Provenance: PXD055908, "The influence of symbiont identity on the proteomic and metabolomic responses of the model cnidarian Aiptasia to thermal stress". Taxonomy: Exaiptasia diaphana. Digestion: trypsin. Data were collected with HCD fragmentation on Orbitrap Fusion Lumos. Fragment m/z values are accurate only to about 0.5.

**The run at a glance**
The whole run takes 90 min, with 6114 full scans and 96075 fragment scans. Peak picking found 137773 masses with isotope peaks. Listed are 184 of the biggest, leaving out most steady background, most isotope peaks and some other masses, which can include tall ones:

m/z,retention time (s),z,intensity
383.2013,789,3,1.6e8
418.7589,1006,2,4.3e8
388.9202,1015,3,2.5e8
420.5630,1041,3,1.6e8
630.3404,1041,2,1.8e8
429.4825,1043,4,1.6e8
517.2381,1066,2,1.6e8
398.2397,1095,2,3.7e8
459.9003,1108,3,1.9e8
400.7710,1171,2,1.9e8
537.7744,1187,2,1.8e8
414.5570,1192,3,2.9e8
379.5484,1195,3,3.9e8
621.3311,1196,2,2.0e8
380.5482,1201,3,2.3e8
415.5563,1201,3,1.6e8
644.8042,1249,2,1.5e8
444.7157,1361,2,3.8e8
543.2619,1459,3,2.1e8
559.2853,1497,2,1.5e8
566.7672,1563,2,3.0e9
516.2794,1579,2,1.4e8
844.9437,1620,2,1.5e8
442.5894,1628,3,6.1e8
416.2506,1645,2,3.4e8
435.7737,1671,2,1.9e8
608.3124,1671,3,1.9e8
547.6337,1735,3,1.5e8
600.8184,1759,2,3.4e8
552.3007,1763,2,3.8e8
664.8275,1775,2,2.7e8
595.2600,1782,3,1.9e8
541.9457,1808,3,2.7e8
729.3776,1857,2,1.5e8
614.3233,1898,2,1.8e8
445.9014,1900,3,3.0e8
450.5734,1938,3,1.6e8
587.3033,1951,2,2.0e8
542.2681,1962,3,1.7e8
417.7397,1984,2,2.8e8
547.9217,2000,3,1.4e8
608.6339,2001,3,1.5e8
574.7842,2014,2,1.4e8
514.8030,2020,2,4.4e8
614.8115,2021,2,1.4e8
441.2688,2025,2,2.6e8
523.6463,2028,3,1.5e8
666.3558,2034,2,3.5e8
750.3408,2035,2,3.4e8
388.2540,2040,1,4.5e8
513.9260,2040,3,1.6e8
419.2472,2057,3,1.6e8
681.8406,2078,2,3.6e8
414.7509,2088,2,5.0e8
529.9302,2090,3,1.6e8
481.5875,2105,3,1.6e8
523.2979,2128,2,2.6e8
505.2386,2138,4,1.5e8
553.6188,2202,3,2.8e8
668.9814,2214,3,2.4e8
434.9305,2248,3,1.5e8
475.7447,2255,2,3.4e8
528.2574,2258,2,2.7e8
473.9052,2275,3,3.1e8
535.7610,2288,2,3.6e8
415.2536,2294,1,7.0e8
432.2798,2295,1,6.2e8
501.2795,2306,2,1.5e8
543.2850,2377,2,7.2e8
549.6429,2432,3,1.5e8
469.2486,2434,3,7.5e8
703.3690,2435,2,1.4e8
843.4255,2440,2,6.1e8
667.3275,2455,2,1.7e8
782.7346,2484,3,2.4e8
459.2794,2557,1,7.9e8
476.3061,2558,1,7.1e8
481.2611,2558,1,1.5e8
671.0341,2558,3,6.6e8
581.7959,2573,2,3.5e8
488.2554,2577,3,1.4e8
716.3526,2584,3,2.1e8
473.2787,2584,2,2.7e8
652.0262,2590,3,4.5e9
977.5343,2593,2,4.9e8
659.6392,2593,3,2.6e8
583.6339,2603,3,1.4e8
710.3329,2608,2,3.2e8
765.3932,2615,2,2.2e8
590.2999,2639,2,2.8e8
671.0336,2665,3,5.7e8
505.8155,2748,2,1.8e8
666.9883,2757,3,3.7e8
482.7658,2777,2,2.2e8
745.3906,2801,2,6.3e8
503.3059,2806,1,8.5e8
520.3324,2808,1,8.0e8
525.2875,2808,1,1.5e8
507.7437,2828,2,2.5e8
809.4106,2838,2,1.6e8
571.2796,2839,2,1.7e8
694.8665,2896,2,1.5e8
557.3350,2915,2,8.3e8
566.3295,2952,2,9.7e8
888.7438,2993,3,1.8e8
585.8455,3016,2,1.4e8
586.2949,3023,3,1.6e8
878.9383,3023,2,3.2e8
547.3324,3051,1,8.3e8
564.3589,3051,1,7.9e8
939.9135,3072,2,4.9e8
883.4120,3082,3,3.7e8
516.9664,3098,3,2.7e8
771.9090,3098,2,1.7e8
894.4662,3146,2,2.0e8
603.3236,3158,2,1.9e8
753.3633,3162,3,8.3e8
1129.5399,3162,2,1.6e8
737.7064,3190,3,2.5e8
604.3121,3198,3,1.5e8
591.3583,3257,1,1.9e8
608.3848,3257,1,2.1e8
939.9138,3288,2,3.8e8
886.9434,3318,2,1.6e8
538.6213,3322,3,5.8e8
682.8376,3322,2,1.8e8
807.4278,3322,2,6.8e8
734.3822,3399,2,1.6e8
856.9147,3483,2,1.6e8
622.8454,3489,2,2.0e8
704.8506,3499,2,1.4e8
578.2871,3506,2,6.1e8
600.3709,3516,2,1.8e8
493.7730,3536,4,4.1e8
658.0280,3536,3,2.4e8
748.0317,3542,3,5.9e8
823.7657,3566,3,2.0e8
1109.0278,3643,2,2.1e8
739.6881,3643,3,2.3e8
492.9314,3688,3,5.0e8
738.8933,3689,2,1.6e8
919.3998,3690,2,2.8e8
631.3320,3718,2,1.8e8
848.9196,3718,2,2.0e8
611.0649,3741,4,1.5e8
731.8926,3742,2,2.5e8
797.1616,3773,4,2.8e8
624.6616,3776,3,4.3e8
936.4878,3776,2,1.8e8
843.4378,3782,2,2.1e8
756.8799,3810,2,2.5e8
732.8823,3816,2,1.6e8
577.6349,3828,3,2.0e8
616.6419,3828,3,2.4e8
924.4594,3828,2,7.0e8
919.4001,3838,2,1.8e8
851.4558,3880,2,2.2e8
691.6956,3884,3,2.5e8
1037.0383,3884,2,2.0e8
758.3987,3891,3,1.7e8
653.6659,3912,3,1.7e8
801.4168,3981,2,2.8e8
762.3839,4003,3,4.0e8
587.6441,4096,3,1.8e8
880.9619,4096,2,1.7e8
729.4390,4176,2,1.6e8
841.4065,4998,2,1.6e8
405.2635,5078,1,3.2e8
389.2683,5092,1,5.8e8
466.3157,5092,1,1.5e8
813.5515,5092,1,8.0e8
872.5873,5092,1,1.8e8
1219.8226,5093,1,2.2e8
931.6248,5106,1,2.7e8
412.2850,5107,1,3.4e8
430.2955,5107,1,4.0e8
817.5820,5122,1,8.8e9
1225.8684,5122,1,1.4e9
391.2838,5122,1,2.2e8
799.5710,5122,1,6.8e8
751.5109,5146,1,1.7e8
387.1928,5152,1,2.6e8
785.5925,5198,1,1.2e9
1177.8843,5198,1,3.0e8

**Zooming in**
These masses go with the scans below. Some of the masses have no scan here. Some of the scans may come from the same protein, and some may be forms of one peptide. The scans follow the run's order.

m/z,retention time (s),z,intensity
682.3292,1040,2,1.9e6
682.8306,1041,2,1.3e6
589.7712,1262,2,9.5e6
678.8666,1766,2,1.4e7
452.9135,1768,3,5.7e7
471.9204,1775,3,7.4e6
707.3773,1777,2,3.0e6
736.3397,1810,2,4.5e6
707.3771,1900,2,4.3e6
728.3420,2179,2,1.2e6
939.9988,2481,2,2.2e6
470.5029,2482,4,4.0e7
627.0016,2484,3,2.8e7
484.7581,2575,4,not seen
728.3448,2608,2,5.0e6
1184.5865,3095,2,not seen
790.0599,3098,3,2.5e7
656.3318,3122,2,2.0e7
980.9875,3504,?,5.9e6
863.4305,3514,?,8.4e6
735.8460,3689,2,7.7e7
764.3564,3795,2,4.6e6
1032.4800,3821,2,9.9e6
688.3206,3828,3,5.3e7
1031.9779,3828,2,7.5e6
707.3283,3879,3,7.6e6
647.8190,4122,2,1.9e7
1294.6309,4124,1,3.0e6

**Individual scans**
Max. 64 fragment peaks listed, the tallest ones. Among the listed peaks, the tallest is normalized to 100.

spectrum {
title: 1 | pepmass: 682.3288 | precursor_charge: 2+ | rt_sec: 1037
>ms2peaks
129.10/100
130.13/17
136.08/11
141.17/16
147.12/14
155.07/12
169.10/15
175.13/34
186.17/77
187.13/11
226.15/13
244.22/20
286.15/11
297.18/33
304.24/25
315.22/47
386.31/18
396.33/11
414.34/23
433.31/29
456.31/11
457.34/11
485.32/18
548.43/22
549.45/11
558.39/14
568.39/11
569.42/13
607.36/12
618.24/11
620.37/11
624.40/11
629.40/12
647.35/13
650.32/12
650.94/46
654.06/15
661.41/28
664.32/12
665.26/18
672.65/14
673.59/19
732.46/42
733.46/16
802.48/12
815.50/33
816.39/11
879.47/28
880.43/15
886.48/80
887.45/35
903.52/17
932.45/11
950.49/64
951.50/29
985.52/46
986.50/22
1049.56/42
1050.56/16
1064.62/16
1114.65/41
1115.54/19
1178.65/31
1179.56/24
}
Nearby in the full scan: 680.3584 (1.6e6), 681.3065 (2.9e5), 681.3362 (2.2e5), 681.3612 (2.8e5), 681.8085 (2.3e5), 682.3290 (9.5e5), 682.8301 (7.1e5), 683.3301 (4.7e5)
Annotated peaks: 175.13 (y_1 +R); 304.24 (y_2 +E); 433.31 (y_3 +E); 548.43 (y_4 +D); 661.41 (y_5 +L); 732.46 (y_6 +A); 879.47 (y_7 +M[Oxidation]); 950.49 (y_8 +A); 1049.56 (y_9 +V); 1178.65 (y_10 +E); 654.06 (y_11 2+ +K); 186.17 (b_2 +GK); 315.22 (b_3 +E); 414.34 (b_4 +V); 485.32 (b_5 +A); 932.45 (y_8-H2O); 169.10 (b_2-NH3); 297.18 (b_3-H2O); 396.33 (b_4-H2O); 386.31 (a_4); 457.34 (a_5); 903.52 (a_9); 673.59 (prec-H2O 2+); 733.46 (y_6 M+1); 880.43 (y_7 M+1); 951.50 (y_8 M+1); 1050.56 (y_9 M+1); 1179.56 (y_10 M+1)
Peptide candidates: {"GKEVAM[Oxidation]ALDEER": 0.99}
Source protein: Gelsolin-like domain-containing protein (A0A913WVK9)

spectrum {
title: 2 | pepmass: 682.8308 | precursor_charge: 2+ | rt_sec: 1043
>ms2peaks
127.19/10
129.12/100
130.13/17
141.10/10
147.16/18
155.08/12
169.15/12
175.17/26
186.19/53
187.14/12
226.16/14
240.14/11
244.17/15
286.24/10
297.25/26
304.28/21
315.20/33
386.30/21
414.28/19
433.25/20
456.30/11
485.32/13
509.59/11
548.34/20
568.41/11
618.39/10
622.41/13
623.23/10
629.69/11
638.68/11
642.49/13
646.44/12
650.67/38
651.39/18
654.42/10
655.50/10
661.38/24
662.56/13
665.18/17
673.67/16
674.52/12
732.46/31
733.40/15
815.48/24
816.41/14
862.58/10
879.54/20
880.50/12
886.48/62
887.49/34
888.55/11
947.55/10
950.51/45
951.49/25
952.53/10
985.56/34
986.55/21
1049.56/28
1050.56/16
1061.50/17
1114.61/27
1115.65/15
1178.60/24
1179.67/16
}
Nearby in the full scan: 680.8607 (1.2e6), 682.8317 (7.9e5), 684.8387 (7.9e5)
Annotated peaks: 175.17 (y_1 +R); 304.28 (y_2 +E); 433.25 (y_3 +E); 548.34 (y_4 +D); 661.38 (y_5 +L); 732.46 (y_6 +A); 879.54 (y_7 +M[Oxidation]); 950.51 (y_8 +A); 1049.56 (y_9 +V); 1178.60 (y_10 +E); 186.19 (b_2 +GK); 315.20 (b_3 +E); 414.28 (b_4 +V); 485.32 (b_5 +A); 286.24 (y_2-H2O); 169.15 (b_2-NH3); 297.25 (b_3-H2O); 386.30 (a_4); 673.67 (prec-H2O 2+); 662.56 (y_5 M+1); 733.40 (y_6 M+1); 880.50 (y_7 M+1); 951.49 (y_8 M+1); 1050.56 (y_9 M+1); 1179.67 (y_10 M+1)
Peptide candidates: {"GKEVAM[Oxidation]ALDEER picked at isotope +1": 0.99}
Source protein: Gelsolin-like domain-containing protein (A0A913WVK9)

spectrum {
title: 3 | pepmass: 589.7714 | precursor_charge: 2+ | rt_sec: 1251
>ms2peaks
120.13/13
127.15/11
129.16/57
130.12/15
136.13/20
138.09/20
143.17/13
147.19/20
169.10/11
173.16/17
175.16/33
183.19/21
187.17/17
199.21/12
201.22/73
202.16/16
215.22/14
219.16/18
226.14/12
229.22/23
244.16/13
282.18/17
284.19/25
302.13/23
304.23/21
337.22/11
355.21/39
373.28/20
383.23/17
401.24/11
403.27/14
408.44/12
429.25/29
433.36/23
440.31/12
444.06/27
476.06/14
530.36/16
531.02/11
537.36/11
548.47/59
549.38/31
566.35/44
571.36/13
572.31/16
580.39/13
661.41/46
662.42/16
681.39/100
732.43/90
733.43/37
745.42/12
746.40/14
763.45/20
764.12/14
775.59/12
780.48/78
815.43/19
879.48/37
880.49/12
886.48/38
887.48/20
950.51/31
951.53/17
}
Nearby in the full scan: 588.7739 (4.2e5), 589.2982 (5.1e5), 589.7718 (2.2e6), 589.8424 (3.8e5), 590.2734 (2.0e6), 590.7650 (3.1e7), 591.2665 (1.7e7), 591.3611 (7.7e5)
Relative to scan 1, the neutral mass is about 185.11 Da lighter. Shared peaks include scan 1's y_1, y_2, y_3, y_4, y_5, y_6, y_7 and y_8. Shifted by that mass: scan 1's b_4 to 229.22 (b_2 here).
Annotated peaks: 175.16 (y_1 +R); 304.23 (y_2 +E); 433.36 (y_3 +E); 548.47 (y_4 +D); 661.41 (y_5 +L); 732.43 (y_6 +A); 879.48 (y_7 +M[Oxidation]); 440.31 (y_7 2+); 950.51 (y_8 +A); 229.22 (b_2 +EV); 746.40 (b_7); 282.18 (b_3-H2O); 429.25 (b_4-H2O); 201.22 (a_2); 662.42 (y_5 M+1); 733.43 (y_6 M+1); 880.49 (y_7 M+1); 951.53 (y_8 M+1)
Peptide candidates: {"EVAM[Oxidation]ALDEER": 0.99}
Source protein: Gelsolin-like domain-containing protein (A0A913WVK9)

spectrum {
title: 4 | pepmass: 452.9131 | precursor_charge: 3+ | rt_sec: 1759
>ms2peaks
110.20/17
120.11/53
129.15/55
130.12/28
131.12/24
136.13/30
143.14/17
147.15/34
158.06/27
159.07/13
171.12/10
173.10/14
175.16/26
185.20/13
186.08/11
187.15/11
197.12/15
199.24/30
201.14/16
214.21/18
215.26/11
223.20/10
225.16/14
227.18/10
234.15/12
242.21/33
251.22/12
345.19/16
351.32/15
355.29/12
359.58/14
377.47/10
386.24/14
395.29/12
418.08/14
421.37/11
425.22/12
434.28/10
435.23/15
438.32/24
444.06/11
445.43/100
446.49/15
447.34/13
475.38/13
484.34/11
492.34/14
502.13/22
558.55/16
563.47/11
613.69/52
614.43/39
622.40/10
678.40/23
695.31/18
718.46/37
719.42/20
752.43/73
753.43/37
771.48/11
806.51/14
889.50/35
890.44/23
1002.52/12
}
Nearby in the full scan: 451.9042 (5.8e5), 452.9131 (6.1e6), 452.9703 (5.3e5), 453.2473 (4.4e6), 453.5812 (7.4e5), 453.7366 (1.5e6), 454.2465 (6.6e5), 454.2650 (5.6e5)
Annotated peaks: 147.15 (y_1 +K); 351.32 (y_3 +GF); 438.32 (y_4 +S); 695.31 (y_7 +GAE); 752.43 (y_8 +G); 889.50 (y_9 +H); 445.43 (y_9 2+); 1002.52 (y_10 +L); 502.13 (y_10 2+); 558.55 (y_11 2+ +I); 622.40 (y_12 2+ +Q); 242.21 (b_2 +IQ); 355.29 (b_3 +I); 129.15 (y_1-H2O); 678.40 (y_7-NH3); 225.16 (b_2-NH3); 214.21 (a_2); 110.20 (H immonium); 120.11 (F immonium); 753.43 (y_8 M+1); 890.44 (y_9 M+1)
Peptide candidates: {"IQILHGGAESGFK": 0.99}
Source protein: Gelsolin-like domain-containing protein (A0A913WVK9)

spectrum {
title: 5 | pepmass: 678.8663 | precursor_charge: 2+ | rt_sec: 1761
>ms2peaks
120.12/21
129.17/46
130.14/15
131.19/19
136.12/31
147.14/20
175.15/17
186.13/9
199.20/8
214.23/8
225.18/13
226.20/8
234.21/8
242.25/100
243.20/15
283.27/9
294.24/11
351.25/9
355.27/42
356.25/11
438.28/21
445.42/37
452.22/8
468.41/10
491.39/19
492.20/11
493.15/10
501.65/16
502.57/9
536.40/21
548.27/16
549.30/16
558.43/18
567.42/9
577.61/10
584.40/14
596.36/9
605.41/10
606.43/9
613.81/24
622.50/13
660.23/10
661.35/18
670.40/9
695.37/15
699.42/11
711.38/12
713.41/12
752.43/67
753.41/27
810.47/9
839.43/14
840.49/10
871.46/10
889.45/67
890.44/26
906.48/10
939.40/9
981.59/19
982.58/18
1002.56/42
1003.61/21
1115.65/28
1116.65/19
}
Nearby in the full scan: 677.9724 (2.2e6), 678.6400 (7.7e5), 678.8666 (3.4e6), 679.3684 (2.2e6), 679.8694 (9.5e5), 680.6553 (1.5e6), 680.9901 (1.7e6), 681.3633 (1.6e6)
Same neutral mass as scan 4, at another charge and at about the same time. Shared peaks include that scan's y_4, y_7, y_8, y_9, y_9 2+, y_10, y_11 2+ and y_12 2+.
Annotated peaks: 147.14 (y_1 +K); 294.24 (y_2 +F); 351.25 (y_3 +G); 438.28 (y_4 +S); 567.42 (y_5 +E); 695.37 (y_7 +GA); 752.43 (y_8 +G); 889.45 (y_9 +H); 445.42 (y_9 2+); 1002.56 (y_10 +L); 1115.65 (y_11 +I); 558.43 (y_11 2+); 622.50 (y_12 2+ +Q); 242.25 (b_2 +IQ); 355.27 (b_3 +I); 468.41 (b_4 +L); 605.41 (b_5 +H); 129.17 (y_1-H2O); 871.46 (y_9-H2O); 225.18 (b_2-NH3); 214.23 (a_2); 549.30 (y_5-H2O or y_11-H2O 2+); 120.12 (F immonium); 356.25 (b_3 M+1); 753.41 (y_8 M+1); 890.44 (y_9 M+1); 1003.61 (y_10 M+1); 1116.65 (y_11 M+1)
Peptide candidates: {"IQILHGGAESGFK": 0.99}
Source protein: Gelsolin-like domain-containing protein (A0A913WVK9)

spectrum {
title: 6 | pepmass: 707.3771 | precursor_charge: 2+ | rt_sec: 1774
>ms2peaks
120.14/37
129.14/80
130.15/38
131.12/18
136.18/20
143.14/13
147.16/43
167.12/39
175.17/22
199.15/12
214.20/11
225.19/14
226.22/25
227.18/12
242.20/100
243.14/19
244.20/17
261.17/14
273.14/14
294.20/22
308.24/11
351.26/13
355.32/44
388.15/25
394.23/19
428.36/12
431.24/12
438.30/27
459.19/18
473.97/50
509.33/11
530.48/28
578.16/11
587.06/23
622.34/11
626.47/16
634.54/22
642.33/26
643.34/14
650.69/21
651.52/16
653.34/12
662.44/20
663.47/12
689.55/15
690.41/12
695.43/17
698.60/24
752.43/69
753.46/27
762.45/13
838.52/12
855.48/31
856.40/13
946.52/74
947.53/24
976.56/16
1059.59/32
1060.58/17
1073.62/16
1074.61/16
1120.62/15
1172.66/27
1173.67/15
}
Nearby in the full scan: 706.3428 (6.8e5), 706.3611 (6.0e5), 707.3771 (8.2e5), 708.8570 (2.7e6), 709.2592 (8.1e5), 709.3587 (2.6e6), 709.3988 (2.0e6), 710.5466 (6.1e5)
Against scan 5, this peptide measures about 57.02 Da heavier. The peaks in common include that scan's b_2, b_3, y_1, y_2, y_3, y_4, y_7 and y_8. Moved by the same mass, divided by the ion's charge: scan 5's b_5 to 662.44, y_9 to 946.52, y_9 2+ to 473.97, y_10 to 1059.59, y_11 to 1172.66.
Annotated peaks: 147.16 (y_1 +K); 294.20 (y_2 +F); 351.26 (y_3 +G); 438.30 (y_4 +S); 695.43 (y_7 +GAE); 752.43 (y_8 +G); 946.52 (y_9 +H[Carbamidomethyl]); 473.97 (y_9 2+); 1059.59 (y_10 +L); 530.48 (y_10 2+); 1172.66 (y_11 +I); 587.06 (y_11 2+); 242.20 (b_2 +IQ); 355.32 (b_3 +I); 662.44 (b_5 +LH[Carbamidomethyl]); 976.56 (b_9); 1120.62 (b_11 +SG); 129.14 (y_1-H2O); 225.19 (b_2-NH3); 214.20 (a_2); 634.54 (a_5 or b_12 2+); 698.60 (prec-H2O 2+); 120.14 (F immonium); 753.46 (y_8 M+1); 947.53 (y_9 M+1); 1060.58 (y_10 M+1); 1173.67 (y_11 M+1)
Peptide candidates: {"IQILH[Carbamidomethyl]GGAESGFK": 0.75, "other": 0.25}
Source protein: Gelsolin-like domain-containing protein (A0A913WVK9), if the peptide is right

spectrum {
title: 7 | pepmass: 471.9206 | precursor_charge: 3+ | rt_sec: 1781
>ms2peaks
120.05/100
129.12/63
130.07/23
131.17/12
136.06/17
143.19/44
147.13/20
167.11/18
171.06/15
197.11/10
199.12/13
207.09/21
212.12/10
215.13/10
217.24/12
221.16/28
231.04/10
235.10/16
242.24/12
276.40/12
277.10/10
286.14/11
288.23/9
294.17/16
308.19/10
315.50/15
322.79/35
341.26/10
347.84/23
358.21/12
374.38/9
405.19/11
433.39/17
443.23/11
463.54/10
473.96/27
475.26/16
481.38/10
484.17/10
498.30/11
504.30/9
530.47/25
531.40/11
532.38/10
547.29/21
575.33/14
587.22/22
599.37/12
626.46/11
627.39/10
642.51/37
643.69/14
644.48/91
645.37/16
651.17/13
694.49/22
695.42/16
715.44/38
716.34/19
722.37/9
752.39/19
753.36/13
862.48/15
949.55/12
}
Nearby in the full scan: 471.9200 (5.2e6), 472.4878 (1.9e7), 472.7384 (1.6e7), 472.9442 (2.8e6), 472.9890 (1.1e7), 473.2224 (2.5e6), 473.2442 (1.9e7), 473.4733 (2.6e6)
Compared with scan 5, the neutral mass is about 57.02 Da heavier. The peaks in common include that scan's b_2, y_1, y_2 and y_8. Shifted by that mass, divided by the ion's charge: scan 5's y_9 2+ to 473.96, y_11 2+ to 587.22, y_12 2+ to 651.17.
Annotated peaks: 147.13 (y_1 +K); 294.17 (y_2 +F); 752.39 (y_8); 473.96 (y_9 2+ +H[Carbamidomethyl]); 530.47 (y_10 2+ +L); 587.22 (y_11 2+ +I); 651.17 (y_12 2+ +Q); 242.24 (b_2 +IQ); 129.12 (y_1-H2O); 644.48 (b_5-H2O); 120.05 (F immonium); 645.37 (b_5-H2O M+1)
Peptide candidates: {"IQILH[Carbamidomethyl]GGAESGFK": 0.55, "IQILHGGAE[Carbamidomethyl]SGFK": 0.15, "other": 0.30}
Positional isomers that this scan does not fully resolve.
Source protein: Gelsolin-like domain-containing protein (A0A913WVK9), if the peptide is right

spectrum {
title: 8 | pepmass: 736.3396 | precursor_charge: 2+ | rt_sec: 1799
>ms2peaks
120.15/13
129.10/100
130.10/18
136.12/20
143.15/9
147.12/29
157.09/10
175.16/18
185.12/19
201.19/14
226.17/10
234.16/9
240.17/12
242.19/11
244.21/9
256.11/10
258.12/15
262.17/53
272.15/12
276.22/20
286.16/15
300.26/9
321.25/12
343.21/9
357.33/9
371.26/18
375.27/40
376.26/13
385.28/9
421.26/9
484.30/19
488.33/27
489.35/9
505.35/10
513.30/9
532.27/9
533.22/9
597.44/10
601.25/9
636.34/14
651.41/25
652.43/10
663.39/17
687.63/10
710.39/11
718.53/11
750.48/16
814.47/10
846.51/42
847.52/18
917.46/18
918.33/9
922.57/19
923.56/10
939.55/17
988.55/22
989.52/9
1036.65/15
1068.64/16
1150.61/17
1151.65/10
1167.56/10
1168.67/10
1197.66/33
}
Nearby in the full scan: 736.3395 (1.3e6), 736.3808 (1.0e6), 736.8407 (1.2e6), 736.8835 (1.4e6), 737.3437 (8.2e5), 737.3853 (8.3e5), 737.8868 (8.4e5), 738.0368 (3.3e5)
Annotated peaks: 262.17 (y_2 +DK); 375.27 (y_3 +I); 488.33 (y_4 +I); 651.41 (y_5 +Y); 750.48 (y_6 +V); 922.57 (y_8 +GD); 1036.65 (y_9 +N); 1150.61 (y_10 +N); 175.16 (b_2 +SS); 129.10 (y_1-H2O); 244.21 (y_2-H2O); 157.09 (b_2-H2O); 532.27 (b_5-H2O); 147.12 (y_1 or a_2); 136.12 (Y immonium); 376.26 (y_3 M+1); 489.35 (y_4 M+1); 652.43 (y_5 M+1); 923.56 (y_8 M+1); 1151.65 (y_10 M+1)
Peptide candidates: {"SSM[Oxidation]NNGDVYIIDK": 0.99}
Source protein: Gelsolin-like domain-containing protein (A0A913WVK9)

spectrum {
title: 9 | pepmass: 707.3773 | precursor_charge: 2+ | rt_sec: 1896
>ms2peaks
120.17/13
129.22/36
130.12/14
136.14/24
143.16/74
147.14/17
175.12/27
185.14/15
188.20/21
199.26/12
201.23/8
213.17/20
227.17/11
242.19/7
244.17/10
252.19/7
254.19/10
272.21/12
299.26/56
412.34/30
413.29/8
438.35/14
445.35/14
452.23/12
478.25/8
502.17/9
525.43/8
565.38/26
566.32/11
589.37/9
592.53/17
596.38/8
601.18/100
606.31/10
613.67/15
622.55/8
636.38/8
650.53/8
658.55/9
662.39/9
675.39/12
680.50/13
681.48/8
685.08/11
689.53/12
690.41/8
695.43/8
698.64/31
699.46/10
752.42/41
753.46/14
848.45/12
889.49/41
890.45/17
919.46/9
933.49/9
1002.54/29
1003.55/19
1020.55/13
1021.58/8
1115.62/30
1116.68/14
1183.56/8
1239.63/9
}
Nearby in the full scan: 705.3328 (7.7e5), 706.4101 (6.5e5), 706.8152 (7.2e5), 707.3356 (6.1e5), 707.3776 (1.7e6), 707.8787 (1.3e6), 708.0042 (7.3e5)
Compared with scan 5, this peptide measures about 57.02 Da heavier. Recurring here: scan 5's y_4, y_7, y_8, y_9, y_9 2+, y_10, y_11 and y_12 2+. Shifted by that mass: that scan's b_2 to 299.26, b_3 to 412.34, b_4 to 525.43, b_5 to 662.39.
Annotated peaks: 147.14 (y_1 +K); 438.35 (y_4 +SGF); 695.43 (y_7 +GAE); 752.42 (y_8 +G); 889.49 (y_9 +H); 445.35 (y_9 2+); 1002.54 (y_10 +L); 1115.62 (y_11 +I); 622.55 (y_12 2+ +Q); 299.26 (b_2 +[Carbamidomethyl]-IQ); 412.34 (b_3 +I); 525.43 (b_4 +L); 662.39 (b_5 +H); 129.22 (y_1-H2O); 143.16 (a_1); 698.64 (prec-H2O 2+); 120.17 (F immonium); 413.29 (b_3 M+1); 753.46 (y_8 M+1); 890.45 (y_9 M+1); 1003.55 (y_10 M+1); 1116.68 (y_11 M+1)
Peptide candidates: {"[Carbamidomethyl]-IQILHGGAESGFK": 0.70, "other": 0.30}
Source protein: Gelsolin-like domain-containing protein (A0A913WVK9), if the peptide is right

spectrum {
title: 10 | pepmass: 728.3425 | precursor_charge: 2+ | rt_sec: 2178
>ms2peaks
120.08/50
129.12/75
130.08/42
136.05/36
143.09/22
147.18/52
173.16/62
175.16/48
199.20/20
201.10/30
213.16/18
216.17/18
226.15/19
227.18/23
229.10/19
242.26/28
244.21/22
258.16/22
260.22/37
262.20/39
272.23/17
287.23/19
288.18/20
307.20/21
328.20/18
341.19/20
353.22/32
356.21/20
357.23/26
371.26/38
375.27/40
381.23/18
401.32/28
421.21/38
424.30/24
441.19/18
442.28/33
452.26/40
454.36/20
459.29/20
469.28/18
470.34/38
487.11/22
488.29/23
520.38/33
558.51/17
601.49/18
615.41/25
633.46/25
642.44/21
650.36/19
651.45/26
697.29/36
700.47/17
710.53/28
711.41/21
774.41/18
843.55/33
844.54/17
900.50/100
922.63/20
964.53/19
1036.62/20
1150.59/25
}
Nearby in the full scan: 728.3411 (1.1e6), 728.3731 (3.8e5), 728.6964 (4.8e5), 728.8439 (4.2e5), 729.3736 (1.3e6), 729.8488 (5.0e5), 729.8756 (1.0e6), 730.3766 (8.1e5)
Compared with scan 8, the neutral mass is about 15.99 Da lighter. Shared peaks include that scan's b_2, y_2, y_3, y_4, y_5, y_8, y_9 and y_10.
Annotated peaks: 262.20 (y_2 +DK); 375.27 (y_3 +I); 488.29 (y_4 +I); 651.45 (y_5 +Y); 922.63 (y_8 +GDV); 1036.62 (y_9 +N); 1150.59 (y_10 +N); 175.16 (b_2 +SS); 129.12 (y_1-H2O); 244.21 (y_2-H2O); 357.23 (y_3-H2O); 470.34 (y_4-H2O); 633.46 (y_5-H2O); 288.18 (b_3-H2O); 147.18 (y_1 or a_2); 136.05 (Y immonium)
Peptide candidates: {"SSMNNGDVYIIDK": 0.99}
Source protein: Gelsolin-like domain-containing protein (A0A913WVK9)

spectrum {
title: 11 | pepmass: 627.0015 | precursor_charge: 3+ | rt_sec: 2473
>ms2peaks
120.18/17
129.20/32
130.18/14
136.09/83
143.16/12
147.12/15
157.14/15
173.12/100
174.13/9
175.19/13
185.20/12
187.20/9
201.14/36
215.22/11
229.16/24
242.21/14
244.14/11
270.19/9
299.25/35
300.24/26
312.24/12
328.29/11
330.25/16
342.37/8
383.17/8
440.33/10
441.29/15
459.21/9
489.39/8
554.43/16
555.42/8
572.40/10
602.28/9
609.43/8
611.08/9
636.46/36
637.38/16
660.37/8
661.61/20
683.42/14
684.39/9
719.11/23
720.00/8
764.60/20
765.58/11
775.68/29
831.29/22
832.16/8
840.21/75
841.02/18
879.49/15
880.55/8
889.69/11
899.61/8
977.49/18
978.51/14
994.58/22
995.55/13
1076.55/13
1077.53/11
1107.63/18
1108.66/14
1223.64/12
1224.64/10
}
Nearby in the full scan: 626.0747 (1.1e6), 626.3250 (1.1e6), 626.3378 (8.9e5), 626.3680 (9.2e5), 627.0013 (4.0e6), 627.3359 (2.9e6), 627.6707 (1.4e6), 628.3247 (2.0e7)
Annotated peaks: 175.19 (y_1 +R); 312.24 (y_2 +H); 440.33 (y_3 +Q); 270.19 (y_4 2+ +V); 636.46 (y_5 +P); 764.60 (y_6 +K); 879.49 (y_7 +D); 994.58 (y_8 +D); 1107.63 (y_9 +L); 554.43 (y_9 2+); 611.08 (y_10 2+ +L); 661.61 (y_11 2+ +T); 719.11 (y_12 2+ +D); 840.21 (y_14 2+ +EL); 889.69 (y_15 2+ +V); 201.14 (b_2 +TV); 330.25 (b_3 +E); 977.49 (y_8-NH3); 173.12 (a_2); 775.68 (y_13 2+ or b_14-H2O 2+); 637.38 (y_5 M+1); 765.58 (y_6 M+1); 978.51 (y_8-NH3 M+1); 995.55 (y_8 M+1); 1108.66 (y_9 M+1)
Peptide candidates: {"TVELDTLLDDKPVQHR": 0.99}
Source protein: Gelsolin-like domain-containing protein (A0A913WVK9)

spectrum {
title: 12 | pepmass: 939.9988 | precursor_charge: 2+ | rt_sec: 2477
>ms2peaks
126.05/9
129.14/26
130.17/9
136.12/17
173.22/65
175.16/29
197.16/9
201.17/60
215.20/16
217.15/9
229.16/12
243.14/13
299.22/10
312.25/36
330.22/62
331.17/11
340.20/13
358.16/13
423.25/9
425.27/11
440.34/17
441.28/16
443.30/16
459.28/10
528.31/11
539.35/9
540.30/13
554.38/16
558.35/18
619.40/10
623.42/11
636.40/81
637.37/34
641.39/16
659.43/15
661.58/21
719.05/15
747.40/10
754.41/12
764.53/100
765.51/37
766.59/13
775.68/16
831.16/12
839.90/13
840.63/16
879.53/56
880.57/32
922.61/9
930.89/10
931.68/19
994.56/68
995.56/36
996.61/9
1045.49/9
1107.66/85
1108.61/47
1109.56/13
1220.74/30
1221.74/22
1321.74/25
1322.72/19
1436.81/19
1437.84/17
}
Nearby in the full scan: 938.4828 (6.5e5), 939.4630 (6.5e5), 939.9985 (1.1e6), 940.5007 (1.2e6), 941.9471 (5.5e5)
Same neutral mass as scan 11, at another charge and at about the same time. Shared peaks include scan 11's y_6, y_7, y_8, y_9, y_9 2+, y_11 2+, y_12 2+ and y_14 2+.
Annotated peaks: 175.16 (y_1 +R); 312.25 (y_2 +H); 440.34 (y_3 +Q); 539.35 (y_4 +V); 636.40 (y_5 +P); 764.53 (y_6 +K); 879.53 (y_7 +D); 994.56 (y_8 +D); 1107.66 (y_9 +L); 554.38 (y_9 2+); 1220.74 (y_10 +L); 1321.74 (y_11 +T); 661.58 (y_11 2+); 1436.81 (y_12 +D); 719.05 (y_12 2+); 839.90 (y_14 2+ +EL); 201.17 (b_2 +TV); 330.22 (b_3 +E); 443.30 (b_4 +L); 558.35 (b_5 +D); 659.43 (b_6 +T); 423.25 (y_3-NH3); 619.40 (y_5-NH3); 747.40 (y_6-NH3); 831.16 (y_14-H2O 2+); 425.27 (b_4-H2O); 540.30 (b_5-H2O); 641.39 (b_6-H2O); 754.41 (b_7-H2O); 173.22 (a_2); 775.68 (y_13 2+ or b_14-H2O 2+); 930.89 (prec-H2O 2+); 637.37 (y_5 M+1); 765.51 (y_6 M+1); 880.57 (y_7 M+1); 995.56 (y_8 M+1); 1108.61 (y_9 M+1); 1221.74 (y_10 M+1); 1437.84 (y_12 M+1)
Peptide candidates: {"TVELDTLLDDKPVQHR": 0.99}
Source protein: Gelsolin-like domain-containing protein (A0A913WVK9)

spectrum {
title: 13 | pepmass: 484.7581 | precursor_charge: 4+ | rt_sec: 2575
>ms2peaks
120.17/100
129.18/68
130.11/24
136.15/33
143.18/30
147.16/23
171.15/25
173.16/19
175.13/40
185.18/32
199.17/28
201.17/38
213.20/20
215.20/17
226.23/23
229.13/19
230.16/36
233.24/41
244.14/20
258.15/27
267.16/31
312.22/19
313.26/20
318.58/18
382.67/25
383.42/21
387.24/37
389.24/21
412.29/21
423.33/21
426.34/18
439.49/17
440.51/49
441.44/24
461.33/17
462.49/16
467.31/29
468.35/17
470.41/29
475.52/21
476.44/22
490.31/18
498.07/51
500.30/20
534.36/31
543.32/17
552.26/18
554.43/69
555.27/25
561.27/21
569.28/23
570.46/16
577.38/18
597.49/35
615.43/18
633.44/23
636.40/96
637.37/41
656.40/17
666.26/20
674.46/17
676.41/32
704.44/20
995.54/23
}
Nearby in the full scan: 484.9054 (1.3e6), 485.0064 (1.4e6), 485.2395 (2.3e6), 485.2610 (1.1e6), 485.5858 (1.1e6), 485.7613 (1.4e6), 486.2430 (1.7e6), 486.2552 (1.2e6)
Relative to scan 12, this peptide measures about 57.02 Da heavier. Recurring here: scan 12's y_1, y_2, y_5 and y_9 2+. Shifted by that mass: scan 12's b_2 to 258.15, b_3 to 387.24, b_4 to 500.30, b_5 to 615.43.
Annotated peaks: 175.13 (y_1 +R); 312.22 (y_2 +H); 636.40 (y_5 +PVQ); 498.07 (y_8 2+ +DDK); 554.43 (y_9 2+ +L); 258.15 (b_2 +[Carbamidomethyl]-TV); 387.24 (b_3 +E); 500.30 (b_4 +L); 615.43 (b_5 +D); 230.16 (a_2); 440.51 (y_7 2+ or y_3); 637.37 (y_5 M+1)
Peptide candidates: {"[Carbamidomethyl]-TVELDTLLDDKPVQHR": 0.65, "TVE[Carbamidomethyl]LDTLLDDKPVQHR": 0.05, "other": 0.30}
Positional isomers that this scan does not fully resolve.
Source protein: Gelsolin-like domain-containing protein (A0A913WVK9), if the peptide is right

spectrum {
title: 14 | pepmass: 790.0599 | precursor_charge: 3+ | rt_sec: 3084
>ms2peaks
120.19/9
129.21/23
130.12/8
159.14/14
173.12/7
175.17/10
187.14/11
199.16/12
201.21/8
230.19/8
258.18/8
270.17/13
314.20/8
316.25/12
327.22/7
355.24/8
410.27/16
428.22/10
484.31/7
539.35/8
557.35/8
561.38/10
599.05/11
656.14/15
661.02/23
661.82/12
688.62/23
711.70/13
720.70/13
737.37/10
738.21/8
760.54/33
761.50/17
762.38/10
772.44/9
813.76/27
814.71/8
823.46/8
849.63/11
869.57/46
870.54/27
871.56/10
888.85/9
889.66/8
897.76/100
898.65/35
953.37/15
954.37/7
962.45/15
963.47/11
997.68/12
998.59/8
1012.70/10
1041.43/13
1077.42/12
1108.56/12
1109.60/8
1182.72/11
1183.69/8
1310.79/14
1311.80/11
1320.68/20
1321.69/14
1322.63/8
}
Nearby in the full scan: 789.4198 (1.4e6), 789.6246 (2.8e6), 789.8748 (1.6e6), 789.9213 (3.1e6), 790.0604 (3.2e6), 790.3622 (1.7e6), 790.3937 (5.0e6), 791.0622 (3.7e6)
Annotated peaks: 175.17 (y_1 +R); 772.44 (y_6); 869.57 (y_7 +P); 997.68 (y_8 +K); 1182.72 (y_10 +GQ); 1310.79 (y_12 +GA); 656.14 (y_12 2+); 720.70 (y_13 2+ +E); 813.76 (y_14 2+ +W); 897.76 (y_16 2+ +PA); 599.05 (y_16 3+); 962.45 (y_17 2+ +E); 1012.70 (y_18 2+ +T); 173.12 (b_4 2+); 1108.56 (y_9-NH3); 199.16 (b_2-H2O); 270.17 (b_3-H2O); 327.22 (b_4-H2O); 428.22 (b_5-H2O); 557.35 (b_6-H2O); 1041.43 (y_19 2+ or b_10-NH3); 159.14 (W immonium); 870.54 (y_7 M+1); 998.59 (y_8 M+1); 1109.60 (y_9-NH3 M+1); 1183.69 (y_10 M+1); 1311.80 (y_12 M+1)
Peptide candidates: {"ESAGTEPAWEGAGQKPGLQIWR": 0.99}
Source protein: Gelsolin-like domain-containing protein (A0A913WVK9)

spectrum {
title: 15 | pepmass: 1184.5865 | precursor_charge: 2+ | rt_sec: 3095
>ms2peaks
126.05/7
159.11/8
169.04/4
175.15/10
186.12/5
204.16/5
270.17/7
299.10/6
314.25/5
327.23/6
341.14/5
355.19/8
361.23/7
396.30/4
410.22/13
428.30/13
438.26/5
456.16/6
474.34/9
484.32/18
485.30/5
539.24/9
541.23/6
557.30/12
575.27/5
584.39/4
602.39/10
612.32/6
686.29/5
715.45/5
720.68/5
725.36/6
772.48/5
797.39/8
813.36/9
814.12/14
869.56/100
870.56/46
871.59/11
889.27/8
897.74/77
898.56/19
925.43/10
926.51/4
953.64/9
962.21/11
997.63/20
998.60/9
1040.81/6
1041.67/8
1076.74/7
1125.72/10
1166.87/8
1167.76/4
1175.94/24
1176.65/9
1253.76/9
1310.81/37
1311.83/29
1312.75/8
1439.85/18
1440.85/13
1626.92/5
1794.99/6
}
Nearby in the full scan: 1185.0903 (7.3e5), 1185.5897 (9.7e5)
The same neutral mass as scan 14, at another charge and at about the same time. Recurring here: scan 14's y_6, y_7, y_8, y_12, y_13 2+, y_14 2+, y_16 2+ and y_17 2+.
Annotated peaks: 175.15 (y_1 +R); 361.23 (y_2 +W); 474.34 (y_3 +I); 602.39 (y_4 +Q); 772.48 (y_6 +GL); 869.56 (y_7 +P); 997.63 (y_8 +K); 1125.72 (y_9 +Q); 1253.76 (y_11 +AG); 1310.81 (y_12 +G); 1439.85 (y_13 +E); 720.68 (y_13 2+); 813.36 (y_14 2+ +W); 897.74 (y_16 2+ +PA); 962.21 (y_17 2+ +E); 1076.74 (y_20 2+ +AGT); 575.27 (b_6); 584.39 (y_4-H2O); 270.17 (b_3-H2O); 327.23 (b_4-H2O); 428.30 (b_5-H2O); 557.30 (b_6-H2O); 725.36 (b_8-H2O); 1175.94 (prec-H2O 2+); 159.11 (W immonium); 870.56 (y_7 M+1); 998.60 (y_8 M+1); 1311.83 (y_12 M+1); 1440.85 (y_13 M+1)
Peptide candidates: {"ESAGTEPAWEGAGQKPGLQIWR": 0.99}
Source protein: Gelsolin-like domain-containing protein (A0A913WVK9)

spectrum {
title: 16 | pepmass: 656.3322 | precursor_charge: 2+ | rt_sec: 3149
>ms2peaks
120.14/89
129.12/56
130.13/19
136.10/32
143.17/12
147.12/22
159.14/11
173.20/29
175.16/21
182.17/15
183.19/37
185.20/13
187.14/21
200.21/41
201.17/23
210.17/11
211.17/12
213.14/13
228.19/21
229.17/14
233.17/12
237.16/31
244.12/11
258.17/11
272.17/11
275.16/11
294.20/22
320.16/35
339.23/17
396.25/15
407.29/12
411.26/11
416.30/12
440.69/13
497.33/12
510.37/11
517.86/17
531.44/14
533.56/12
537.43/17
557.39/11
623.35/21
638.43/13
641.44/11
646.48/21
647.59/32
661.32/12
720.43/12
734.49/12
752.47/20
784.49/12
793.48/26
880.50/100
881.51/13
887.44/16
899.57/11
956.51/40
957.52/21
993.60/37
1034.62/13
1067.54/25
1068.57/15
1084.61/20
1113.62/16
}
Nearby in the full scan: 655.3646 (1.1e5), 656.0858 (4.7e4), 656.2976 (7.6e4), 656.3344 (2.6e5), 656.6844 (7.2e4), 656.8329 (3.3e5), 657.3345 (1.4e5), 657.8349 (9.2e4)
Annotated peaks: 147.12 (y_1 +K); 294.20 (y_2 +F); 407.29 (y_3 +L); 623.35 (y_5 +TD); 752.47 (y_6 +E); 899.57 (y_7 +F); 956.51 (y_8 +G); 1084.61 (y_9 +Q); 228.19 (b_2 +QV); 129.12 (y_1-H2O); 1067.54 (y_9-NH3); 210.17 (b_2-H2O); 211.17 (b_2-NH3); 339.23 (b_3-NH3); 396.25 (b_4-NH3); 887.44 (b_8-H2O); 200.21 (a_2); 661.32 (a_6); 647.59 (prec-H2O 2+); 120.14 (F immonium); 957.52 (y_8 M+1); 1068.57 (y_9-NH3 M+1)
Peptide candidates: {"QVQGFETDLFK": 0.99}
Source protein: Gelsolin-like domain-containing protein (A0A913WVK9)

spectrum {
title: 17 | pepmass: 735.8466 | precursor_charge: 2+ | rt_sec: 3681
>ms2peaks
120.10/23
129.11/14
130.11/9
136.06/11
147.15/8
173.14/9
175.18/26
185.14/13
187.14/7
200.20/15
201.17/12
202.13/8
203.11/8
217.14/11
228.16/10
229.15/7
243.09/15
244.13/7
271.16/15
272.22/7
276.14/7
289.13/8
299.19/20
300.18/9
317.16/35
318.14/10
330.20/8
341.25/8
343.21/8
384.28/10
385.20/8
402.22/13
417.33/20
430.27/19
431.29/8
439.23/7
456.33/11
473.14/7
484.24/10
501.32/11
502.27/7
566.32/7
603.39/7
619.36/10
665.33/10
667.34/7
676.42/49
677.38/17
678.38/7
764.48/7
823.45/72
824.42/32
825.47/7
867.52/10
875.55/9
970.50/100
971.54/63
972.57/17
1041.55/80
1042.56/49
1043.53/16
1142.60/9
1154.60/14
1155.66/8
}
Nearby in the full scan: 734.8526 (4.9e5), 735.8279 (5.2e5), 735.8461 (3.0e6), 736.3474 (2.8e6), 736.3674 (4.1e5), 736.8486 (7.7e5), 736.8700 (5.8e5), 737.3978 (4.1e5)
Annotated peaks: 175.18 (y_1 +R); 417.33 (y_3 +LE); 619.36 (y_5 +SD); 676.42 (y_6 +G); 823.45 (y_7 +F); 970.50 (y_8 +F); 1041.55 (y_9 +A); 1154.60 (y_10 +L); 203.11 (b_2 +DS); 317.16 (b_3 +N); 430.27 (b_4 +L); 501.32 (b_5 +A); 185.14 (b_2-H2O); 299.19 (b_3-H2O); 484.24 (b_5-NH3); 289.13 (a_3); 402.22 (a_4); 120.10 (F immonium); 677.38 (y_6 M+1); 824.42 (y_7 M+1); 971.54 (y_8 M+1); 1042.56 (y_9 M+1); 1155.66 (y_10 M+1)
Peptide candidates: {"DSNLAFFGSDLER": 0.99}
Source protein: Gelsolin-like domain-containing protein (A0A913WVK9)

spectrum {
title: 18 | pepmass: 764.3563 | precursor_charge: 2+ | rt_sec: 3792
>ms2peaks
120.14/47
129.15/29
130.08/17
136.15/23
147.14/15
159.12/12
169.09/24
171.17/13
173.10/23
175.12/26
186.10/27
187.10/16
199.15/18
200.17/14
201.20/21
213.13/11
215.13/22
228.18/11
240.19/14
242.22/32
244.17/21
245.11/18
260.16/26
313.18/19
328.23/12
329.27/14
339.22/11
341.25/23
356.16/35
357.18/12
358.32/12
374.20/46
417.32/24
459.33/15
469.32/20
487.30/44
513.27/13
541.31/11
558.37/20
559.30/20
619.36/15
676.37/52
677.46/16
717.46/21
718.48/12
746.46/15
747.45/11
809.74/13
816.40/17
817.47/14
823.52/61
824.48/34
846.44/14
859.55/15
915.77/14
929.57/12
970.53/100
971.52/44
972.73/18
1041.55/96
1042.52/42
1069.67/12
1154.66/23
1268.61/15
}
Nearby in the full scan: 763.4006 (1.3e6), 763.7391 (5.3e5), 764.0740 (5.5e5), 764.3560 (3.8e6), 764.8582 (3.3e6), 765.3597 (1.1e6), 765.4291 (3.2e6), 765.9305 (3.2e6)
Relative to scan 17, the neutral mass is about 57.02 Da heavier. Recurring here: that scan's y_1, y_3, y_5, y_6, y_7, y_8, y_9 and y_10. Shifted by that mass: that scan's b_2 to 260.16, b_3 to 374.20, b_4 to 487.30, b_5 to 558.37.
Annotated peaks: 175.12 (y_1 +R); 417.32 (y_3 +LE); 619.36 (y_5 +SD); 676.37 (y_6 +G); 823.52 (y_7 +F); 970.53 (y_8 +F); 1041.55 (y_9 +A); 1154.66 (y_10 +L); 1268.61 (y_11 +N); 173.10 (b_1 +[Carbamidomethyl]-D); 260.16 (b_2 +S); 374.20 (b_3 +N); 487.30 (b_4 +L); 558.37 (b_5 +A); 242.22 (b_2-H2O); 356.16 (b_3-H2O); 469.32 (b_4-H2O); 541.31 (b_5-NH3); 459.33 (a_4); 120.14 (F immonium); 677.46 (y_6 M+1); 824.48 (y_7 M+1); 971.52 (y_8 M+1); 1042.52 (y_9 M+1)
Peptide candidates: {"[Carbamidomethyl]-DSNLAFFGSDLER": 0.80, "D[Carbamidomethyl]SNLAFFGSDLER": 0.10}
Positional isomers that this scan does not fully resolve.
Source protein: Gelsolin-like domain-containing protein (A0A913WVK9)

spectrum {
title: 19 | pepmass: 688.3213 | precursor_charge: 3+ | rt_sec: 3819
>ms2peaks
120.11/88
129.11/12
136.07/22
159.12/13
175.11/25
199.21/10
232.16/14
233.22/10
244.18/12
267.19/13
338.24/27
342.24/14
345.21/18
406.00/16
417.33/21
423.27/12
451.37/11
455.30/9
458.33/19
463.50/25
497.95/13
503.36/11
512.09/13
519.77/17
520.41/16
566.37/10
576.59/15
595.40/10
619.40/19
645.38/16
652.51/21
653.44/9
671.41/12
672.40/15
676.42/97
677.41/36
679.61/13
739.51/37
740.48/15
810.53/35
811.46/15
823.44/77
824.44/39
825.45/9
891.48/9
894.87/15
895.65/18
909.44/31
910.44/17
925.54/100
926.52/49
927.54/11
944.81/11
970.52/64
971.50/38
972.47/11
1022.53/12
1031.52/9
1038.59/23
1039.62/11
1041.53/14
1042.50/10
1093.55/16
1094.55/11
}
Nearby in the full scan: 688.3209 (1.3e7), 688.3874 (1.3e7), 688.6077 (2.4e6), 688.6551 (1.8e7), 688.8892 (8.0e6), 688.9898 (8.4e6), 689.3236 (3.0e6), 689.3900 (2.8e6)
Relative to scan 17, the neutral mass is about 592.26 Da heavier. The peaks in common include scan 17's y_1, y_3, y_5, y_6, y_7, y_8 and y_9. Shifted by that mass: that scan's b_3 to 909.44 (b_7 here), b_4 to 1022.53 (b_8 here), b_5 to 1093.55 (b_9 here).
Annotated peaks: 175.11 (y_1 +R); 417.33 (y_3 +LE); 619.40 (y_5 +SD); 676.42 (y_6 +G); 823.44 (y_7 +F); 970.52 (y_8 +F); 1041.53 (y_9 +A); 909.44 (b_7); 455.30 (b_7 2+); 1022.53 (b_8 +L); 1093.55 (b_9 +A); 891.48 (b_7-H2O); 120.11 (F immonium); 136.07 (Y immonium); 159.12 (W immonium); 677.41 (y_6 M+1); 824.44 (y_7 M+1); 910.44 (b_7 M+1); 971.50 (y_8 M+1); 1042.50 (y_9 M+1); 1094.55 (b_9 M+1)
Peptide candidates: {"YDWKDSNLAFFGSDLER": 0.99}
Source protein: Gelsolin-like domain-containing protein (A0A913WVK9)

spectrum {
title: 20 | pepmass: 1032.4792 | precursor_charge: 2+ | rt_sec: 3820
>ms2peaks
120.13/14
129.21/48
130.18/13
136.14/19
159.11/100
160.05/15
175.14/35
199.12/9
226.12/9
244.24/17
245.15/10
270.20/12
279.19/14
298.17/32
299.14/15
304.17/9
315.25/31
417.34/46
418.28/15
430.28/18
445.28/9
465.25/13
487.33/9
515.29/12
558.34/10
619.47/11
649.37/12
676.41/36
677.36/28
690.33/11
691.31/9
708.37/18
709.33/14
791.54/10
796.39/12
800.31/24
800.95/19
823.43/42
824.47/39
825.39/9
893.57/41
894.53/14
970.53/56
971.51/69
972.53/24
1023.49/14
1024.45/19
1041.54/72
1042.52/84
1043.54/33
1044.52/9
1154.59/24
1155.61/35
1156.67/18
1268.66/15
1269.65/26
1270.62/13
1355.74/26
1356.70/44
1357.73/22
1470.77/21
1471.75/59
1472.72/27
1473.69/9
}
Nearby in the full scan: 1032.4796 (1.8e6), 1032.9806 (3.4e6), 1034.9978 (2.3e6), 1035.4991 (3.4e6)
Annotated peaks: 175.14 (y_1 +R); 304.17 (y_2 +E); 417.34 (y_3 +L); 619.47 (y_5 +SD); 676.41 (y_6 +G); 823.43 (y_7 +F); 970.53 (y_8 +F); 1041.54 (y_9 +A); 1154.59 (y_10 +L); 1268.66 (y_11 +N); 1355.74 (y_12 +S); 1470.77 (y_13 +D); 279.19 (b_2 +YD); 465.25 (b_3 +W); 708.37 (b_5 +KD); 515.29 (y_4-NH3); 690.33 (b_5-H2O); 120.13 (F immonium); 159.11 (W immonium); 418.28 (y_3 M+1)
Peptide candidates: {"YDWKDSNLAFFGSDLER picked at isotope +1": 0.80, "YDWKDSN[Deamidated]LAFFGSDLER": 0.15}
Either deamidation, or the instrument picked a heavier isotope.
Source protein: Gelsolin-like domain-containing protein (A0A913WVK9)

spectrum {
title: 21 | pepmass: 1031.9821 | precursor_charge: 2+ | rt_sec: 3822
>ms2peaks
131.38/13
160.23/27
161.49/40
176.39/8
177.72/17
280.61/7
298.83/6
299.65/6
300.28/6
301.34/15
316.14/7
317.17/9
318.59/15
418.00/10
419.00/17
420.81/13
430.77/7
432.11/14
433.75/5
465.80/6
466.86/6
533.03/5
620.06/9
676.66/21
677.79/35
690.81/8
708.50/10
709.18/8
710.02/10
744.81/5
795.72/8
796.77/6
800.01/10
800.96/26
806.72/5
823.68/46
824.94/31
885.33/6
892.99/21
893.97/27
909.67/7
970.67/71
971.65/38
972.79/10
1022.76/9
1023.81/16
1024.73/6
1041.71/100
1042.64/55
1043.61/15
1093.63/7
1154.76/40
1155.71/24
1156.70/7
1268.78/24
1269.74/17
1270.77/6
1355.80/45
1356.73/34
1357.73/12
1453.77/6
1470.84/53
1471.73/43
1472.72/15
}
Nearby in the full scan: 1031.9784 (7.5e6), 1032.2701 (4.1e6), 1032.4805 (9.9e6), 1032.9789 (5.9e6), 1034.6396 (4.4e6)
The same neutral mass as scan 19, in a different charge state and at about the same time. Recurring here: scan 19's b_7, b_8, b_9, y_6, y_7, y_8 and y_9.
Annotated peaks: 676.66 (y_6); 823.68 (y_7 +F); 970.67 (y_8 +F); 1041.71 (y_9 +A); 1154.76 (y_10 +L); 1268.78 (y_11 +N); 1355.80 (y_12 +S); 1470.84 (y_13 +D); 800.01 (y_14 2+ +K); 892.99 (y_15 2+ +W); 708.50 (b_5); 909.67 (b_7 +SN); 1022.76 (b_8 +L); 1093.63 (b_9 +A); 1453.77 (y_13-NH3); 971.65 (y_8 M+1); 1042.64 (y_9 M+1); 1155.71 (y_10 M+1); 1269.74 (y_11 M+1); 1356.73 (y_12 M+1); 1471.73 (y_13 M+1)
Peptide candidates: {"YDWKDSNLAFFGSDLER": 0.99}
Source protein: Gelsolin-like domain-containing protein (A0A913WVK9)

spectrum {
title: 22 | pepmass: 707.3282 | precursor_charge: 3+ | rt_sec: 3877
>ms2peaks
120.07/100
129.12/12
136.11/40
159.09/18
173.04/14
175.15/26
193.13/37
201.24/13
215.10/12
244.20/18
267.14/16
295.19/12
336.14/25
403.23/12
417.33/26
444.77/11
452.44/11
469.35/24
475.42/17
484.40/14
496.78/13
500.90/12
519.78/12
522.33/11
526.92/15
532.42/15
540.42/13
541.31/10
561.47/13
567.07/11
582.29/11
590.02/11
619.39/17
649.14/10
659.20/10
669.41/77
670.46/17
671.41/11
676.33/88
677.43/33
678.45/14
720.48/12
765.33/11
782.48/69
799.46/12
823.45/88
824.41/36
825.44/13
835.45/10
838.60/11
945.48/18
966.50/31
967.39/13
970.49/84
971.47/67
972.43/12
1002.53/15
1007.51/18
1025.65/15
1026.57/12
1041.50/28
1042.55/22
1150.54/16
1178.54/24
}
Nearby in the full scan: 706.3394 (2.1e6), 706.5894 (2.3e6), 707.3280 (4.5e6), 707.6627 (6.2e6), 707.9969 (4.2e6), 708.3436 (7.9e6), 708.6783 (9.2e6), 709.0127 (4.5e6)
Relative to scan 21, the neutral mass is about 57.01 Da heavier. The peaks in common include scan 21's y_6, y_7, y_8 and y_9. Moved by the same mass: that scan's b_5 to 765.33, b_7 to 966.50, b_9 to 1150.54.
Annotated peaks: 175.15 (y_1 +R); 417.33 (y_3 +LE); 532.42 (y_4 +D); 619.39 (y_5 +S); 676.33 (y_6 +G); 823.45 (y_7 +F); 970.49 (y_8 +F); 1041.50 (y_9 +A); 336.14 (b_2 +[Carbamidomethyl]-YD); 522.33 (b_3 +W); 765.33 (b_5 +KD); 966.50 (b_7 +SN); 540.42 (b_8 2+ +L); 1150.54 (b_9 +A); 669.41 (y_12-H2O 2+); 193.13 (a_1); 120.07 (F immonium); 136.11 (Y immonium); 159.09 (W immonium); 677.43 (y_6 M+1); 824.41 (y_7 M+1); 967.39 (b_7 M+1); 971.47 (y_8 M+1); 1042.55 (y_9 M+1)
Peptide candidates: {"[Carbamidomethyl]-YDWKDSNLAFFGSDLER": 0.65, "YD[Carbamidomethyl]WKDSNLAFFGSDLER": 0.05, "other": 0.30}
Positional isomers that this scan does not fully resolve.
Source protein: Gelsolin-like domain-containing protein (A0A913WVK9), if the peptide is right

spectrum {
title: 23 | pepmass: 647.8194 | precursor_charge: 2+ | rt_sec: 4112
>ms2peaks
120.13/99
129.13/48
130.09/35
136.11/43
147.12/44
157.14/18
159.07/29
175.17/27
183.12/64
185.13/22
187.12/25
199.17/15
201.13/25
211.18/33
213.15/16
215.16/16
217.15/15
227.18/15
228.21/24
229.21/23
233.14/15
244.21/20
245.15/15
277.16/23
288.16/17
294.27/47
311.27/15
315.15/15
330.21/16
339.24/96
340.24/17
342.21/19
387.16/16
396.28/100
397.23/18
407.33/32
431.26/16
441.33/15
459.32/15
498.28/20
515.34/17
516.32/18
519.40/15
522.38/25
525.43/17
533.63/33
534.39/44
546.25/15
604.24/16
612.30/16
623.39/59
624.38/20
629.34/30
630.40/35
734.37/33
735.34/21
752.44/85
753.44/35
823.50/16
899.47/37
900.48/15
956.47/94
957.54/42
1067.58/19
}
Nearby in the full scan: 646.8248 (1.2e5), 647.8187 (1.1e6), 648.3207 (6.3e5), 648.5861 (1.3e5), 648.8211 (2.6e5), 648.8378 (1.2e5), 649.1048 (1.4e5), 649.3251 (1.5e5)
Compared with scan 16, the neutral mass is about 17.03 Da lighter. Shared peaks include that scan's y_1, y_2, y_3, y_5, y_6, y_7 and y_8. Shifted by that mass: scan 16's b_2 to 211.18.
Annotated peaks: 147.12 (y_1 +K); 294.27 (y_2 +F); 407.33 (y_3 +L); 522.38 (y_4 +D); 623.39 (y_5 +T); 752.44 (y_6 +E); 899.47 (y_7 +F); 956.47 (y_8 +G); 211.18 (b_2 +[Gln->pyro-Glu]-QV); 339.24 (b_3 +Q); 396.28 (b_4 +G); 129.13 (y_1-H2O); 1067.58 (y_9-NH3); 183.12 (a_2); 311.27 (a_3); 515.34 (a_5); 120.13 (F immonium); 397.23 (b_4 M+1); 624.38 (y_5 M+1); 753.44 (y_6 M+1); 900.48 (y_7 M+1); 957.54 (y_8 M+1)
Peptide candidates: {"[Gln->pyro-Glu]-QVQGFETDLFK": 0.99}
Source protein: Gelsolin-like domain-containing protein (A0A913WVK9)

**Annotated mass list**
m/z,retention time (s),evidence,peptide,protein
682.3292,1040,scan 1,GKEVAM[Oxidation]ALDEER,Gelsolin-like domain-containing protein (A0A913WVK9)
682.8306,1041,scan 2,GKEVAM[Oxidation]ALDEER picked at isotope +1,Gelsolin-like domain-containing protein (A0A913WVK9)
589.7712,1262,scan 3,EVAM[Oxidation]ALDEER,Gelsolin-like domain-containing protein (A0A913WVK9)
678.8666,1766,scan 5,IQILHGGAESGFK,Gelsolin-like domain-containing protein (A0A913WVK9)
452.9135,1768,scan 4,IQILHGGAESGFK,Gelsolin-like domain-containing protein (A0A913WVK9)
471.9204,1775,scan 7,IQILH[Carbamidomethyl]GGAESGFK (uncertain),"Gelsolin-like domain-containing protein (A0A913WVK9), if the peptide is right"
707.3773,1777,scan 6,IQILH[Carbamidomethyl]GGAESGFK (uncertain),"Gelsolin-like domain-containing protein (A0A913WVK9), if the peptide is right"
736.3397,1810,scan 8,SSM[Oxidation]NNGDVYIIDK,Gelsolin-like domain-containing protein (A0A913WVK9)
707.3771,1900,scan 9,[Carbamidomethyl]-IQILHGGAESGFK (uncertain),"Gelsolin-like domain-containing protein (A0A913WVK9), if the peptide is right"
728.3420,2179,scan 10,SSMNNGDVYIIDK,Gelsolin-like domain-containing protein (A0A913WVK9)
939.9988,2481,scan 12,TVELDTLLDDKPVQHR,Gelsolin-like domain-containing protein (A0A913WVK9)
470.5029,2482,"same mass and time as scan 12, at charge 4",TVELDTLLDDKPVQHR,Gelsolin-like domain-containing protein (A0A913WVK9)
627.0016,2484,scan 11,TVELDTLLDDKPVQHR,Gelsolin-like domain-containing protein (A0A913WVK9)
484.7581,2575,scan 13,[Carbamidomethyl]-TVELDTLLDDKPVQHR (uncertain),"Gelsolin-like domain-containing protein (A0A913WVK9), if the peptide is right"
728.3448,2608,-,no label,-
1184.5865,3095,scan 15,ESAGTEPAWEGAGQKPGLQIWR,Gelsolin-like domain-containing protein (A0A913WVK9)
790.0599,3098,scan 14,ESAGTEPAWEGAGQKPGLQIWR,Gelsolin-like domain-containing protein (A0A913WVK9)
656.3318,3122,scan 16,QVQGFETDLFK,Gelsolin-like domain-containing protein (A0A913WVK9)
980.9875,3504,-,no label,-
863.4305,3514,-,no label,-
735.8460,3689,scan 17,DSNLAFFGSDLER,Gelsolin-like domain-containing protein (A0A913WVK9)
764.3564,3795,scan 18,[Carbamidomethyl]-DSNLAFFGSDLER (site uncertain),Gelsolin-like domain-containing protein (A0A913WVK9)
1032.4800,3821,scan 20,YDWKDSNLAFFGSDLER picked at isotope +1 (uncertain),Gelsolin-like domain-containing protein (A0A913WVK9)
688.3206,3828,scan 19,YDWKDSNLAFFGSDLER,Gelsolin-like domain-containing protein (A0A913WVK9)
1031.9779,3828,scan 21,YDWKDSNLAFFGSDLER,Gelsolin-like domain-containing protein (A0A913WVK9)
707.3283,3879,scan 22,[Carbamidomethyl]-YDWKDSNLAFFGSDLER (uncertain),"Gelsolin-like domain-containing protein (A0A913WVK9), if the peptide is right"
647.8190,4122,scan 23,[Gln->pyro-Glu]-QVQGFETDLFK,Gelsolin-like domain-containing protein (A0A913WVK9)
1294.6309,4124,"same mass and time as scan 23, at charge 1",[Gln->pyro-Glu]-QVQGFETDLFK,Gelsolin-like domain-containing protein (A0A913WVK9)

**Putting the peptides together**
- Scans 1, 2, 3, 4, 5, 8, 10, 11, 12, 14, 15, 16, 17, 18, 19, 20, 21 and 23: 9 peptides of Gelsolin-like domain-containing protein (A0A913WVK9). These scans cover residues 10-26, 31-52, 113-139, 145-157, 192-204 and 224-235 of its 248 residues. Scans 6, 7, 9, 13 and 22 may belong here too.